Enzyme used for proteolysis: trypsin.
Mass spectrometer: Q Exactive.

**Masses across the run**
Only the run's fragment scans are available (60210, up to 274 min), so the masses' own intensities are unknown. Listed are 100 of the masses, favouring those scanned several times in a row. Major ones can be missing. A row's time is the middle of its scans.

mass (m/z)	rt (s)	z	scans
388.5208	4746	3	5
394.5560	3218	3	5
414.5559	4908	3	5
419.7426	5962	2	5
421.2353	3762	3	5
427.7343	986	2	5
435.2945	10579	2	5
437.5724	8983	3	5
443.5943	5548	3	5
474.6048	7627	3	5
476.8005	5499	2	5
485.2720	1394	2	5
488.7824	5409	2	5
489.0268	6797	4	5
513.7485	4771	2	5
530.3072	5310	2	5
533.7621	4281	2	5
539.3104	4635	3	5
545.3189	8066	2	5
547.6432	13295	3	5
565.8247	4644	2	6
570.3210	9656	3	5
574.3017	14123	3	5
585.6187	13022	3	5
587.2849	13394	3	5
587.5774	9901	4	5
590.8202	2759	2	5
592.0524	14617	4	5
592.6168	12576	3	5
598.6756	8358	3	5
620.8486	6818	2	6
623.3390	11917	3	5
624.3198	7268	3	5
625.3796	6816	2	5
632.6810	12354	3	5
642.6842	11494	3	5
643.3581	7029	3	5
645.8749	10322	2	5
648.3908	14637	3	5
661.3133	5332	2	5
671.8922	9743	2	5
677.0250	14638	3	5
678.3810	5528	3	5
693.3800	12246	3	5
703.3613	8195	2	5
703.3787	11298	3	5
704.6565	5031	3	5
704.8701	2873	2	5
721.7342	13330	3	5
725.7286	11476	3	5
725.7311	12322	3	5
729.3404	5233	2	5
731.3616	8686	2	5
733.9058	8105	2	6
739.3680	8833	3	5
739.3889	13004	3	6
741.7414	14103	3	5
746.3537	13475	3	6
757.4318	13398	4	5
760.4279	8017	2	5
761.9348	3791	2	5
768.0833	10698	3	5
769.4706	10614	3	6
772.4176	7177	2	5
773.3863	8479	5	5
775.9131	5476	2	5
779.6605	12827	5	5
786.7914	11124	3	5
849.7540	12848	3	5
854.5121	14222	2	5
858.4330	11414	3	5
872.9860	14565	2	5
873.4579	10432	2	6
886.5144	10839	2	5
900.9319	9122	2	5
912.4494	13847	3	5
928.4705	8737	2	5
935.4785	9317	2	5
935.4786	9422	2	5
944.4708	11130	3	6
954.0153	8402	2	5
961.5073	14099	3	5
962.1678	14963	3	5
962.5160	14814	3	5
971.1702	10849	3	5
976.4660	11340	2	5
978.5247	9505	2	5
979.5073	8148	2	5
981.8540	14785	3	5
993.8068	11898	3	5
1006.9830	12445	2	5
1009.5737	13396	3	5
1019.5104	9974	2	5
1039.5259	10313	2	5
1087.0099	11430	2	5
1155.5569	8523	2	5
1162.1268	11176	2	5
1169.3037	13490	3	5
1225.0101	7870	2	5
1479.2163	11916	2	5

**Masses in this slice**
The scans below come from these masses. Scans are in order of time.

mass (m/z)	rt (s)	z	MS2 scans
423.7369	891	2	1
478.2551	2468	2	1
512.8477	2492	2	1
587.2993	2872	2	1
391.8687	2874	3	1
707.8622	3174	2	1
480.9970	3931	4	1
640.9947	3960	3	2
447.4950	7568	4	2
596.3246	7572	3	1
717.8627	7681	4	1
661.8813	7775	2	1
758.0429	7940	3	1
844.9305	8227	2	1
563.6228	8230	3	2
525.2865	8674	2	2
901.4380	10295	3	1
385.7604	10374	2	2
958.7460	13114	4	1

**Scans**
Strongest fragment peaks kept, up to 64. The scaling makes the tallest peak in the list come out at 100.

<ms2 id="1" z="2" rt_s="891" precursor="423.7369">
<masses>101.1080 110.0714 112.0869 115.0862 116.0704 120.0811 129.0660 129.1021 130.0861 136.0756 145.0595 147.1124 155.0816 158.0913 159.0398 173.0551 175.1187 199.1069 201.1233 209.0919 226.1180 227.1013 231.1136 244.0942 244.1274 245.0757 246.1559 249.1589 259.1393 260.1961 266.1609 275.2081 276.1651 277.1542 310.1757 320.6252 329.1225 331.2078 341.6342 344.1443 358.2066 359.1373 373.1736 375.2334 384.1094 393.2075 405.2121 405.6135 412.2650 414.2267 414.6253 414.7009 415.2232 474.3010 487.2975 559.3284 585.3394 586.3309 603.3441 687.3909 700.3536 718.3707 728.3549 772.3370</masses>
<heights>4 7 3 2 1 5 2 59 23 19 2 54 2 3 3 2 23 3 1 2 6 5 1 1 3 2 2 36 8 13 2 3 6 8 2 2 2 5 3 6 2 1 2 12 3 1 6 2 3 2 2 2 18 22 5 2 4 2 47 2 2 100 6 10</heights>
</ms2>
ID: KDEVVTR 99%
Marked peaks:
175.1187  y1
276.1651  y2
375.2334  y3
474.3010  y4
603.3441  y5
718.3707  y6
244.1274  b2
373.1736  b3
158.0913  y1-NH3
259.1393  y2-NH3
358.2066  y3-NH3
585.3394  y5-H2O
700.3536  y6-H2O
226.1180  b2-H2O
227.1013  b2-NH3
277.1542  b5-H2O(2+)
101.1080  a1
415.2232  precursor-NH3(2+)
201.1233  internal-VT
245.0757  internal-DE
344.1443  internal-DEV
112.0869  imm(R-NH3)

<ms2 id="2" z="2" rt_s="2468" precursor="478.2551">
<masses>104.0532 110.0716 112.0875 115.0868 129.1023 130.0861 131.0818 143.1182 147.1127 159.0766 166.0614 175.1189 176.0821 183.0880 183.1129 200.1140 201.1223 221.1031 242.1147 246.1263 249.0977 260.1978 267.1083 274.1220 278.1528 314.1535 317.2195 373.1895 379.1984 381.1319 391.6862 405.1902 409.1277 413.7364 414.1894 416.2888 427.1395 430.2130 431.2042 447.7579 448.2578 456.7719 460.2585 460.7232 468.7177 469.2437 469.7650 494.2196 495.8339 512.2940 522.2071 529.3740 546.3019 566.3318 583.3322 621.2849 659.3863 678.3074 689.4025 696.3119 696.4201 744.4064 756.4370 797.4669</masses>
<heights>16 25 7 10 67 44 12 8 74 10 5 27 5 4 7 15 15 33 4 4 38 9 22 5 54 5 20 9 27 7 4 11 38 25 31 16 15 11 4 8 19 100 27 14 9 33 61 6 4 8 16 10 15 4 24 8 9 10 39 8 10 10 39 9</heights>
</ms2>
ID: EHC[Carbamidomethyl]LVGIK 99%
Marked peaks:
147.1127  y1
260.1978  y2
317.2195  y3
416.2888  y4
529.3740  y5
689.4025  y6
413.7364  y7(2+)
267.1083  b2
427.1395  b3
696.3119  b6
129.1023  y1-H2O
130.0861  y1-NH3
249.0977  b2-H2O
409.1277  b3-H2O
522.2071  b4-H2O
621.2849  b5-H2O
678.3074  b6-H2O
469.2437  precursor-H2O(2+)
373.1895  internal-C[Carbamidomethyl]LV
430.2130  internal-C[Carbamidomethyl]LVG
110.0716  imm(H)

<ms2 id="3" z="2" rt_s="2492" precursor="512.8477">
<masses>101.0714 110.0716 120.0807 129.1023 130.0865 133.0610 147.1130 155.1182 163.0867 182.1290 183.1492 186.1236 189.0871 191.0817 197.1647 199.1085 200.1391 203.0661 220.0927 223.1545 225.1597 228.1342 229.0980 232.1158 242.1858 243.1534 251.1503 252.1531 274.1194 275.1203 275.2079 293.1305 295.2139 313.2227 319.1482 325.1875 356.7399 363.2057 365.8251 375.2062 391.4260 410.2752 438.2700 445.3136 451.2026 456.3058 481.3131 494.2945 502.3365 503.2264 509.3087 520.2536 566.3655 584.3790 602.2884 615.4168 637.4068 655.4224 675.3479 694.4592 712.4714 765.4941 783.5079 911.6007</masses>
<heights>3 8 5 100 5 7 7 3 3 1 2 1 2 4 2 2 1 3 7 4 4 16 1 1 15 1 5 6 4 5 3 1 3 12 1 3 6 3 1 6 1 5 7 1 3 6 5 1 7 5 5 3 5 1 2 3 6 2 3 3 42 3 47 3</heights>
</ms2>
ID: LKAPLGGLKK 99%
Marked peaks:
147.1130  y1
275.2079  y2
445.3136  y4
502.3365  y5
615.4168  y6
712.4714  y7
356.7399  y7(2+)
783.5079  y8
911.6007  y9
456.3058  y9(2+)
242.1858  b2
313.2227  b3
410.2752  b4
637.4068  b7
129.1023  y1-H2O
130.0865  y1-NH3
225.1597  b2-NH3
295.2139  b3-H2O
200.1391  internal-KA
228.1342  internal-LGG
325.1875  internal-PLGG
438.2700  internal-PLGGL
566.3655  internal-PLGGLK

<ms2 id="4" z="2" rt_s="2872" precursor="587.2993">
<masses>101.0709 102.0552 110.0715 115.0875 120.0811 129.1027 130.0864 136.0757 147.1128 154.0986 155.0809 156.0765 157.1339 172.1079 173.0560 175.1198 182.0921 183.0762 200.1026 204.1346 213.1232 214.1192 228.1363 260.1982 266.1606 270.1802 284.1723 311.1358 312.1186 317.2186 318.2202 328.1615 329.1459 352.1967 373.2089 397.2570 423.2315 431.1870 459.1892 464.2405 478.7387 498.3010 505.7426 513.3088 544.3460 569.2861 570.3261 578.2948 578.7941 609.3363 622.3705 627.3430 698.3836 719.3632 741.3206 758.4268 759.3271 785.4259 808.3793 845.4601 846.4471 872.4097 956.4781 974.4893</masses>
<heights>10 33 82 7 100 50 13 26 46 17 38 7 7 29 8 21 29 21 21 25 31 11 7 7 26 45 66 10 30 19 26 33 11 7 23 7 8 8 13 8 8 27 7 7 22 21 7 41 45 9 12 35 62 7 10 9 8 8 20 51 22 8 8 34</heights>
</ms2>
ID: QAEFAETLHK 99%
Marked peaks:
147.1128  y1
284.1723  y2
397.2570  y3
498.3010  y4
627.3430  y5
698.3836  y6
845.4601  y7
423.2315  y7(2+)
974.4893  y8
200.1026  b2
329.1459  b3
129.1027  y1-H2O
130.0864  y1-NH3
266.1606  y2-H2O
609.3363  y5-H2O
956.4781  y8-H2O
478.7387  y8-H2O(2+)
182.0921  b2-H2O
183.0762  b2-NH3
311.1358  b3-H2O
312.1186  b3-NH3
459.1892  b4-NH3
759.3271  b7-H2O
872.4097  b8-H2O
101.0709  a1
172.1079  a2
578.2948  precursor-H2O(2+)
578.7941  precursor-NH3(2+)
352.1967  internal-TLH
102.0552  imm(E)
110.0715  imm(H)
120.0811  imm(F)

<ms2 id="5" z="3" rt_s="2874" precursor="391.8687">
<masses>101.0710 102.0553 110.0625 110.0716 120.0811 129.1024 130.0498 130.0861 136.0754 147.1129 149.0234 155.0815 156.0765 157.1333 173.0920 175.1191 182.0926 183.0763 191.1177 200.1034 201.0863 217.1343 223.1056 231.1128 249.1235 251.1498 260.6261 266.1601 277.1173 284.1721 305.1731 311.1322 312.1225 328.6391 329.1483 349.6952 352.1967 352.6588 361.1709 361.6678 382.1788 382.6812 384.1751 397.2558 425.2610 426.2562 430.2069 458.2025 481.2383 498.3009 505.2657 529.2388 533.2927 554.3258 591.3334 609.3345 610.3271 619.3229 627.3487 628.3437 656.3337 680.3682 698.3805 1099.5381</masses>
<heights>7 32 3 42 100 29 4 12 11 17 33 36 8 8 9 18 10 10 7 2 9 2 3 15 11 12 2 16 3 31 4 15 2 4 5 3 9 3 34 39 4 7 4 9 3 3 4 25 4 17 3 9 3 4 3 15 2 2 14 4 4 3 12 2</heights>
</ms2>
Same neutral mass as scan 4, at another charge and at about the same time. Shared peaks include that scan's b2, b3, y1, y2, y3, y4, y5 and y6.
ID: QAEFAETLHK 99%
Marked peaks:
147.1129  y1
284.1721  y2
397.2558  y3
498.3009  y4
627.3487  y5
698.3805  y6
349.6952  y6(2+)
200.1034  b2
329.1483  b3
129.1024  y1-H2O
130.0861  y1-NH3
266.1601  y2-H2O
609.3345  y5-H2O
610.3271  y5-NH3
305.1731  y5-H2O(2+)
680.3682  y6-H2O
182.0926  b2-H2O
183.0763  b2-NH3
311.1322  b3-H2O
312.1225  b3-NH3
458.2025  b4-H2O
529.2388  b5-H2O
101.0710  a1
173.0920  internal-AE-CO
201.0863  internal-AE
249.1235  internal-EF-CO
251.1498  internal-LH
277.1173  internal-EF
352.1967  internal-TLH
481.2383  internal-ETLH
102.0553  imm(E)
110.0716  imm(H)
120.0811  imm(F)

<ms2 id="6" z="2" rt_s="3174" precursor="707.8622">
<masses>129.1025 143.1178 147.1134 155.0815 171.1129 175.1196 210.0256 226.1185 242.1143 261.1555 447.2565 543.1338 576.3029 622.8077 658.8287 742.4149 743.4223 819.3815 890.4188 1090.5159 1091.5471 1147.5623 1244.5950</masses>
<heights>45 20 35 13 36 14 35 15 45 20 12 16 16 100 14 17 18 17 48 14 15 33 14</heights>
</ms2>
ID: VAPGSLANEESVNK 99%
Marked peaks:
147.1134  y1
261.1555  y2
447.2565  y4
576.3029  y5
819.3815  y7
890.4188  y8
1147.5623  y11
1244.5950  y12
622.8077  y12(2+)
171.1129  b2
129.1025  y1-H2O
143.1178  a2
155.0815  internal-PG
226.1185  internal-APG
242.1143  internal-PGS

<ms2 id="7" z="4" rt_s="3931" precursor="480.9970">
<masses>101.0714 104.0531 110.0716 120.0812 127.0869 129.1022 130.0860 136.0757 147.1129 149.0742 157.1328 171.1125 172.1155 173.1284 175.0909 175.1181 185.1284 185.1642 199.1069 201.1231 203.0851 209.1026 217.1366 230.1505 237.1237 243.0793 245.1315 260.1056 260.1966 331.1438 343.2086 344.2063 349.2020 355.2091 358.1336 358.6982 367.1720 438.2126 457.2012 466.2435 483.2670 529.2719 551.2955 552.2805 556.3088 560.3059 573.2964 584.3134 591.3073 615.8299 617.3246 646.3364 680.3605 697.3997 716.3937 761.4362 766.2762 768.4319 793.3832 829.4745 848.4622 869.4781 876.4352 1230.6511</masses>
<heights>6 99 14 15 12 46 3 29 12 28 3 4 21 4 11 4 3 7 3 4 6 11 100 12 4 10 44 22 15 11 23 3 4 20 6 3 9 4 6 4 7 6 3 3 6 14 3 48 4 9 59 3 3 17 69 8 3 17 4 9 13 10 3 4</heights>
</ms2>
ID: MQAMTKPTYTAITQHAK 99%
Marked peaks:
147.1129  y1
355.2091  y3
483.2670  y4
584.3134  y5
697.3997  y6
349.2020  y6(2+)
768.4319  y7
869.4781  y8
1230.6511  y11
615.8299  y11(2+)
260.1056  b2
331.1438  b3
129.1022  y1-H2O
130.0860  y1-NH3
201.1231  y2-NH3
466.2435  y4-NH3
680.3605  y6-NH3
243.0793  b2-NH3
367.1720  internal-TQH
438.2126  internal-TQHA
101.0714  imm(Q)
104.0531  imm(M)
110.0716  imm(H)
136.0757  imm(Y)
Likely interfering peptide: MLVGGAGDIK, charge 2, m/z 480.76; its peaks: b2 245.1315, y2 260.1966, y6 560.3059, y7 617.3246, y8 716.3937, y9 829.4745

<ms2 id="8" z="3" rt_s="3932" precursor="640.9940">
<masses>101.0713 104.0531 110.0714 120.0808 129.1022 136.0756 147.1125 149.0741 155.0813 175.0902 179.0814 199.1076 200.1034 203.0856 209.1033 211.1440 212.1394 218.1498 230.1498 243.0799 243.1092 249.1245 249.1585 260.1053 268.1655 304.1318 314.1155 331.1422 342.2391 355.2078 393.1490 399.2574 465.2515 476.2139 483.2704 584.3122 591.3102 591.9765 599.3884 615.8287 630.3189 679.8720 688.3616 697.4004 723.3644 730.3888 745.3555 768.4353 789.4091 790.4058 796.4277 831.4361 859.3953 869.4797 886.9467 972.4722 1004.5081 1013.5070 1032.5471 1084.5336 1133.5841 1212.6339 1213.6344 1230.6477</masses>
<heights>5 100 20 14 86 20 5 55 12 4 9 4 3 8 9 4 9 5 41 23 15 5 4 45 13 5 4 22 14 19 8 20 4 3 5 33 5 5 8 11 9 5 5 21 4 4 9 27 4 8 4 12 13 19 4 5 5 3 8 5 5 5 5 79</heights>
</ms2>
Same neutral mass as scan 7, in a different charge state and at about the same time. Shared peaks include that scan's y3, y4, y5, y6, y7, y8, y11 and y11(2+).
ID: MQAMTKPTYTAITQHAK 99%
Marked peaks:
147.1125  y1
218.1498  y2
355.2078  y3
483.2704  y4
584.3122  y5
697.4004  y6
768.4353  y7
869.4797  y8
1032.5471  y9
1133.5841  y10
1230.6477  y11
615.8287  y11(2+)
679.8720  y12(2+)
730.3888  y13(2+)
831.4361  y15(2+)
260.1053  b2
331.1422  b3
129.1022  y1-H2O
1212.6339  y11-H2O
1213.6344  y11-NH3
886.9467  y16-NH3(2+)
243.0799  b2-NH3
314.1155  b3-NH3
175.0902  internal-AM-CO
199.1076  internal-PT
200.1034  internal-QA
203.0856  internal-AM
209.1033  internal-HA
212.1394  internal-TK-H2O
230.1498  internal-TK
304.1318  internal-AMT
101.0713  imm(Q)
104.0531  imm(M)
110.0714  imm(H)
136.0756  imm(Y)

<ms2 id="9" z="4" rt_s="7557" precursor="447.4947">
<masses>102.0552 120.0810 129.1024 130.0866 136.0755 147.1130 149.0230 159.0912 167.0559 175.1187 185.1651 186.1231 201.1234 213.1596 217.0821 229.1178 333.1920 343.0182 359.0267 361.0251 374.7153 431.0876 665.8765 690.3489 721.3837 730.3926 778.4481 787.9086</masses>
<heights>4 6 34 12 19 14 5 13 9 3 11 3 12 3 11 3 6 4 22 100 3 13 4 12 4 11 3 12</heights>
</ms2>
ID: VLDEGKLDKVEDLWK 90%
Marked peaks:
147.1130  y1
333.1920  y2
690.3489  y5
665.8765  y11(2+)
730.3926  y12(2+)
787.9086  y13(2+)
213.1596  b2
129.1024  y1-H2O
130.0866  y1-NH3
721.3837  y12-H2O(2+)
185.1651  a2
102.0552  imm(E)
159.0912  imm(W)

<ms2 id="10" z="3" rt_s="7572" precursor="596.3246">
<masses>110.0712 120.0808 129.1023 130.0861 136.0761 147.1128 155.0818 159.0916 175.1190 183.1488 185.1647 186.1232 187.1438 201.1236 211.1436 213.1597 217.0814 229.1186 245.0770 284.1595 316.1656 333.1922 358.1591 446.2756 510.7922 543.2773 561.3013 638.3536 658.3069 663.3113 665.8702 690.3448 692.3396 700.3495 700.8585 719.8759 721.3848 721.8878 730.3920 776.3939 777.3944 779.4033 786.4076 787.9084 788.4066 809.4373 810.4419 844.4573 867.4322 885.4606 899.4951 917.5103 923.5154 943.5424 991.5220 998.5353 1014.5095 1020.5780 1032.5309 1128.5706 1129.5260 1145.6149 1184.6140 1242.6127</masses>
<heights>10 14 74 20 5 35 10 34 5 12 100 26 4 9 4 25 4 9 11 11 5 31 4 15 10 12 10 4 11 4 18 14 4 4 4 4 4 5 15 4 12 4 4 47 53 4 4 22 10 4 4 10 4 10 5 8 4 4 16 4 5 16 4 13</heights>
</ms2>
The same neutral mass as scan 9, in a different charge state and at about the same time. Shared peaks include scan 9's b2, y1, y2, y5, y11(2+), y12(2+) and y13(2+).
ID: VLDEGKLDKVEDLWK 99%
Marked peaks:
147.1128  y1
333.1922  y2
446.2756  y3
561.3013  y4
690.3448  y5
917.5103  y7
1032.5309  y8
1145.6149  y9
665.8702  y11(2+)
730.3920  y12(2+)
787.9084  y13(2+)
844.4573  y14(2+)
213.1597  b2
129.1023  y1-H2O
130.0861  y1-NH3
316.1656  y2-NH3
899.4951  y7-H2O
721.3848  y12-H2O(2+)
721.8878  y12-NH3(2+)
185.1647  a2
186.1232  internal-GK
201.1236  internal-LD-CO
217.0814  internal-DE-CO
229.1186  internal-LD
245.0770  internal-DE
358.1591  internal-LDE
159.0916  imm(W)
788.4066  y13(2+) M+1

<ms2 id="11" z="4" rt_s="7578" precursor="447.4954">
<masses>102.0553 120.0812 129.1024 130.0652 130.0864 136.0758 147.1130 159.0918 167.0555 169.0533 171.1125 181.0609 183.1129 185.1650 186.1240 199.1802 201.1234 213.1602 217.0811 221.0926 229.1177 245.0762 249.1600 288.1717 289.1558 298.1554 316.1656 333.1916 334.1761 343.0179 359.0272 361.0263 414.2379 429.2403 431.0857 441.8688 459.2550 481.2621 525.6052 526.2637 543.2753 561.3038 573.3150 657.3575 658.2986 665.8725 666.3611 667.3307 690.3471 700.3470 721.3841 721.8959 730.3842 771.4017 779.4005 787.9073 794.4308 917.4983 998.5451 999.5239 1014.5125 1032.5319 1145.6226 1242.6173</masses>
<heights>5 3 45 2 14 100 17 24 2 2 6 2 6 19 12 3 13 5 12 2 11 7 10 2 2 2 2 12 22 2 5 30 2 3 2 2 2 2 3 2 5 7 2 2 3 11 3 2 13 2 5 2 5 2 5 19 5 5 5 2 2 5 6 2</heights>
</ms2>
Same neutral mass as scan 10, at another charge and at about the same time. The peaks in common include that scan's y1, y2, y4, y5, y8, y9, y11(2+) and y13(2+).
ID: VLDEGKLDKVEDLWK 99%
Marked peaks:
147.1130  y1
333.1916  y2
561.3038  y4
690.3471  y5
459.2550  y7(2+)
1032.5319  y8
1145.6226  y9
573.3150  y9(2+)
665.8725  y11(2+)
787.9073  y13(2+)
525.6052  y13(3+)
213.1602  b2
998.5451  b9
129.1024  y1-H2O
130.0864  y1-NH3
316.1656  y2-NH3
771.4017  y6-H2O
657.3575  y11-NH3(2+)
721.3841  y12-H2O(2+)
779.4005  y13-NH3(2+)
185.1650  a2
414.2379  internal-GKLD
102.0553  imm(E)
159.0918  imm(W)

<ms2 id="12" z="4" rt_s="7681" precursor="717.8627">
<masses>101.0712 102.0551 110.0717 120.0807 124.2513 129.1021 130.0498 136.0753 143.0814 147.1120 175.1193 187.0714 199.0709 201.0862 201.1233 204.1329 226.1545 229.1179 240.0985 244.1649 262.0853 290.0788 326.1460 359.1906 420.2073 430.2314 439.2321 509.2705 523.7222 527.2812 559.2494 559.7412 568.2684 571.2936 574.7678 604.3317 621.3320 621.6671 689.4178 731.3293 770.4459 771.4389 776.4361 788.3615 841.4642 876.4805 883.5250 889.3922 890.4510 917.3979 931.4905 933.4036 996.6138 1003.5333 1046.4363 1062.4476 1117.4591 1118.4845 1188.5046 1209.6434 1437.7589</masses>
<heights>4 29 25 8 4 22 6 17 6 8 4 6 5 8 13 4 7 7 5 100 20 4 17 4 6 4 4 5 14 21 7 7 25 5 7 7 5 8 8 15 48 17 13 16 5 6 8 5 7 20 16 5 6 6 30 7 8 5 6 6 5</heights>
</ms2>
ID: STHIEYGEEAAEVEQQALLPSVKDPK 99%
Marked peaks:
147.1120  y1
244.1649  y2
359.1906  y3
770.4459  y7
883.5250  y8
996.6138  y9
776.4361  y14(2+)
876.4805  y16(2+)
326.1460  b3
439.2321  b4
568.2684  b5
731.3293  b6
788.3615  b7
917.3979  b8
1046.4363  b9
523.7222  b9(2+)
1117.4591  b10
559.2494  b10(2+)
1188.5046  b11
129.1021  y1-H2O
226.1545  y2-H2O
143.0814  internal-AA
187.0714  internal-GE
201.0862  internal-EA
201.1233  internal-EV-CO
229.1179  internal-EV
430.2314  internal-SVKD
527.2812  internal-PSVKD
101.0712  imm(Q)
102.0551  imm(E)
110.0717  imm(H)
136.0753  imm(Y)

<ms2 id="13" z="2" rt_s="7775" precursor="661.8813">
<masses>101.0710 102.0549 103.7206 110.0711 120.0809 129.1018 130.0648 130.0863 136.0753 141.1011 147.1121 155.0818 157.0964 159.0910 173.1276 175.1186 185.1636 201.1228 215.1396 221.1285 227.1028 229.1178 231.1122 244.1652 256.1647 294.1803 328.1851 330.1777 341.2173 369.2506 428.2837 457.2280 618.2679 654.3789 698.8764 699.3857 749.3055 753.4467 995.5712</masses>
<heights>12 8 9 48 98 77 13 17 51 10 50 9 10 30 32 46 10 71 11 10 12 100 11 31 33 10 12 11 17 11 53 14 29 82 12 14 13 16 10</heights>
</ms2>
ID: DLVEIVPEPIAK 98%
Marked peaks:
147.1121  y1
428.2837  y4
654.3789  y6
753.4467  y7
995.5712  y9
229.1178  b2
328.1851  b3
457.2280  b4
129.1018  y1-H2O
130.0863  y1-NH3
201.1228  a2
102.0549  imm(E)

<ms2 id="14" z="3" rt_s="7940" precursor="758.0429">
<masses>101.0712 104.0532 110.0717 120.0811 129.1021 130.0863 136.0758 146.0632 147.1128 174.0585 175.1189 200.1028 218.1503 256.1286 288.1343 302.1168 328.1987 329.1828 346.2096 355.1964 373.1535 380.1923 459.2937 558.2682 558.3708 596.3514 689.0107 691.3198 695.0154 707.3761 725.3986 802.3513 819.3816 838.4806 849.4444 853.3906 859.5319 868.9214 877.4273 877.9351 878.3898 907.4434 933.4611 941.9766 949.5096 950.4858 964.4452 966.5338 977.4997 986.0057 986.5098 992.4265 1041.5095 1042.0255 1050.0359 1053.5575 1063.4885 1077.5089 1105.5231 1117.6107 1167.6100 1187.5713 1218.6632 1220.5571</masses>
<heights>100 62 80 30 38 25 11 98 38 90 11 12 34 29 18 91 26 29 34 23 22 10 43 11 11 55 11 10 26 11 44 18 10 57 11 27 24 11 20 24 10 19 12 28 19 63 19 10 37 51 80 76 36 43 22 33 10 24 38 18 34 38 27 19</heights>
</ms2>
ID: [Acetyl]-MQASDRFNINSQLEHLQAK 99%
Marked peaks:
147.1128  y1
218.1503  y2
346.2096  y3
459.2937  y4
596.3514  y5
725.3986  y6
838.4806  y7
966.5338  y8
1053.5575  y9
1167.6100  y10
950.4858  y16(2+)
986.0057  y17(2+)
1050.0359  y18(2+)
174.0585  b1
302.1168  b2
373.1535  b3
878.3898  b7
992.4265  b8
129.1021  y1-H2O
130.0863  y1-NH3
328.1987  y3-H2O
329.1828  y3-NH3
707.3761  y6-H2O
949.5096  y8-NH3
941.9766  y16-NH3(2+)
977.4997  y17-NH3(2+)
1041.5095  y18-NH3(2+)
146.0632  a1
200.1028  internal-QA
380.1923  internal-LEH
101.0712  imm(Q)
104.0532  imm(M)
110.0717  imm(H)
120.0811  imm(F)
986.5098  y17(2+) M+1

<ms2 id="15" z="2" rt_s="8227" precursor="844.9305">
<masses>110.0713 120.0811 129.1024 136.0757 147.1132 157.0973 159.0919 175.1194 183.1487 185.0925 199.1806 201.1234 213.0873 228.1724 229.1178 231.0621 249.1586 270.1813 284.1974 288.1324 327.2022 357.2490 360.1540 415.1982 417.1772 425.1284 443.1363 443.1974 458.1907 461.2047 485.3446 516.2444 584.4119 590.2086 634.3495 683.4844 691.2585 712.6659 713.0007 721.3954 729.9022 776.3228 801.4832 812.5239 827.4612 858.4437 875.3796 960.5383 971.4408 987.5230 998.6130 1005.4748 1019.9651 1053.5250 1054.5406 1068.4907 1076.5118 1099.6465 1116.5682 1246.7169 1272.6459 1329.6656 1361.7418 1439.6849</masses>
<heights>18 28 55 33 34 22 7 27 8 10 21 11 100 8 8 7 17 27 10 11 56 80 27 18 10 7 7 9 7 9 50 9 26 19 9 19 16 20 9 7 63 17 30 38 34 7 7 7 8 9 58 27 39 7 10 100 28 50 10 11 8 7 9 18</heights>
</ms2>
ID: DDPDFTWEVVKPLK 99%
Marked peaks:
147.1132  y1
357.2490  y3
485.3446  y4
584.4119  y5
683.4844  y6
812.5239  y7
998.6130  y8
1099.6465  y9
1246.7169  y10
1361.7418  y11
729.9022  y12(2+)
231.0621  b2
443.1363  b4
590.2086  b5
691.2585  b6
129.1024  y1-H2O
721.3954  y12-NH3(2+)
425.1284  b4-H2O
360.1540  internal-PDF
415.1982  internal-WEV
417.1772  internal-TWE
461.2047  internal-PDFT
516.2444  internal-TWEV
776.3228  internal-PDFTWE
120.0811  imm(F)
159.0919  imm(W)

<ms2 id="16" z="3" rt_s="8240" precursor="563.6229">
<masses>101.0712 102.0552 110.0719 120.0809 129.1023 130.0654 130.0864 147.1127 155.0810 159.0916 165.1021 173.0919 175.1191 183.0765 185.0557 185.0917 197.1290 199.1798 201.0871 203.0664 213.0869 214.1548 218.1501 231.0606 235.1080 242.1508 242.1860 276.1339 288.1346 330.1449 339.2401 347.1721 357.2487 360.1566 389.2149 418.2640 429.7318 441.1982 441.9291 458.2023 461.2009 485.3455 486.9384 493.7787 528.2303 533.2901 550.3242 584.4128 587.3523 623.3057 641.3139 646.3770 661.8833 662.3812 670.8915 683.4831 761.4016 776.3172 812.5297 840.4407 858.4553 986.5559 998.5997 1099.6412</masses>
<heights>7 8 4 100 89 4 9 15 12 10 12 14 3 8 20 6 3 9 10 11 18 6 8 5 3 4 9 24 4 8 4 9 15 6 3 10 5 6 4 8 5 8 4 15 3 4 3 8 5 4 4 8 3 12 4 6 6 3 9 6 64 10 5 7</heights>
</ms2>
The same neutral mass as scan 15, in a different charge state and at about the same time. Recurring here: scan 15's y1, y3, y4, y5, y6, y7, y8 and y9.
ID: DDPDFTWEVVKPLK 99%
Marked peaks:
147.1127  y1
357.2487  y3
485.3455  y4
584.4128  y5
683.4831  y6
812.5297  y7
998.5997  y8
1099.6412  y9
550.3242  y9(2+)
486.9384  y12(3+)
231.0606  b2
129.1023  y1-H2O
130.0864  y1-NH3
242.1860  y2-H2O
339.2401  y3-H2O
203.0664  a2
360.1566  internal-PDF
461.2009  internal-PDFT
102.0552  imm(E)
120.0809  imm(F)
159.0916  imm(W)
Likely interfering peptide: EAFQIIKPDLDSLAK, charge 3, m/z 563.31; its peaks: b2 201.0871, y2 218.1501, y4 418.2640, y5 533.2901, y6 646.3770, y7 761.4016, y8 858.4553, y9 986.5559

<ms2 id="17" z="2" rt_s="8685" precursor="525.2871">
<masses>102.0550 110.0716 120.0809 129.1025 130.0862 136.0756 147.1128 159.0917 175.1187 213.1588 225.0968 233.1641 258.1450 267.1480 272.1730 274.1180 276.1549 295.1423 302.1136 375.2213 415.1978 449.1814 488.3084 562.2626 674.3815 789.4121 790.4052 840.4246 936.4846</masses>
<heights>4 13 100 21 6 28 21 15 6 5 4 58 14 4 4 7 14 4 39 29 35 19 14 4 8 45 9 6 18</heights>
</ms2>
ID: LFDWIVEK 95%
Marked peaks:
147.1128  y1
276.1549  y2
375.2213  y3
488.3084  y4
674.3815  y5
789.4121  y6
936.4846  y7
562.2626  b4
129.1025  y1-H2O
130.0862  y1-NH3
258.1450  y2-H2O
233.1641  a2
213.1588  internal-IV
274.1180  internal-DW-CO
302.1136  internal-DW
415.1978  internal-DWI
449.1814  internal-FDW
102.0550  imm(E)
120.0809  imm(F)
159.0917  imm(W)

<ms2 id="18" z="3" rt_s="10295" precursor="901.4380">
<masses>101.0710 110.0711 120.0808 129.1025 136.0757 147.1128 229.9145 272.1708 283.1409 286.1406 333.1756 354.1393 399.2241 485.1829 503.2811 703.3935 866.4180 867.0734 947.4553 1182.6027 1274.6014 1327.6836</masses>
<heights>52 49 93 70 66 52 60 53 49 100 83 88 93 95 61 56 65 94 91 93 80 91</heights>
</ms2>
ID: no reliable match

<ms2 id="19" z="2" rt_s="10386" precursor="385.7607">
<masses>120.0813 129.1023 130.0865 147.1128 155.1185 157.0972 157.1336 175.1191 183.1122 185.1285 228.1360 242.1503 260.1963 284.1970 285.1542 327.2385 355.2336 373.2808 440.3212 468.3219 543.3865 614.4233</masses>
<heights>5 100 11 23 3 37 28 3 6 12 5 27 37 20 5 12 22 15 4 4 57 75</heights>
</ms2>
ID: [Carbamyl]-LAGLILK 85%; or other 15%
Marked peaks:
147.1128  y1
260.1963  y2
373.2808  y3
543.3865  y5
614.4233  y6
157.0972  b1
228.1360  b2
285.1542  b3
130.0865  y1-NH3
129.1023  a1
242.1503  internal-AGL
284.1970  internal-GLI
355.2336  internal-AGLI

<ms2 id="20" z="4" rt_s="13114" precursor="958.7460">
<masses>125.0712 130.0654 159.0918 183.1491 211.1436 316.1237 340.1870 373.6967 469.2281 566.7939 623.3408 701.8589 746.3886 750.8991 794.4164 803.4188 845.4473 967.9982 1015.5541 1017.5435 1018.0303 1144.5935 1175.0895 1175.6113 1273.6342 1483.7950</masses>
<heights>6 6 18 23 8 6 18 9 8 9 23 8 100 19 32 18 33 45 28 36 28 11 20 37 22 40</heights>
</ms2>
ID: RIPGLHQDTNISSVSITDVWEPIEEGLVPLEMTR 90%
Marked peaks:
746.3886  y6
373.6967  y6(2+)
845.4473  y7
1015.5541  y9
1144.5935  y10
1273.6342  y11
1483.7950  y13
340.1870  b9(3+)
566.7939  b10(2+)
623.3408  b11(2+)
803.4188  b15(2+)
967.9982  b18(2+)
1017.5435  b19(2+)
1175.0895  b21(2+)
701.8589  b13-NH3(2+)
750.8991  b14-H2O(2+)
794.4164  b15-H2O(2+)
183.1491  internal-IP-CO
211.1436  internal-IP
469.2281  internal-EPIE
159.0918  imm(W)

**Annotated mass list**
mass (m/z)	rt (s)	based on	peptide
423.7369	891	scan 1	KDEVVTR
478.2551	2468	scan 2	EHC[Carbamidomethyl]LVGIK
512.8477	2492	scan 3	LKAPLGGLKK
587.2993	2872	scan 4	QAEFAETLHK
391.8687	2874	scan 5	QAEFAETLHK
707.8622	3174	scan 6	VAPGSLANEESVNK
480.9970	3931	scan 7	MQAMTKPTYTAITQHAK
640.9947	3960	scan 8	MQAMTKPTYTAITQHAK
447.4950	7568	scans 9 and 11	VLDEGKLDKVEDLWK
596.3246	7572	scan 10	VLDEGKLDKVEDLWK
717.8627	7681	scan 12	STHIEYGEEAAEVEQQALLPSVKDPK
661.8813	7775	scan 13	DLVEIVPEPIAK
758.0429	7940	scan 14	[Acetyl]-MQASDRFNINSQLEHLQAK
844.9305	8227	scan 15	DDPDFTWEVVKPLK
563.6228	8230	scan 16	DDPDFTWEVVKPLK
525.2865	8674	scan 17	LFDWIVEK
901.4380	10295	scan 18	not assigned
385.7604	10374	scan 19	[Carbamyl]-LAGLILK
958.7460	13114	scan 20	RIPGLHQDTNISSVSITDVWEPIEEGLVPLEMTR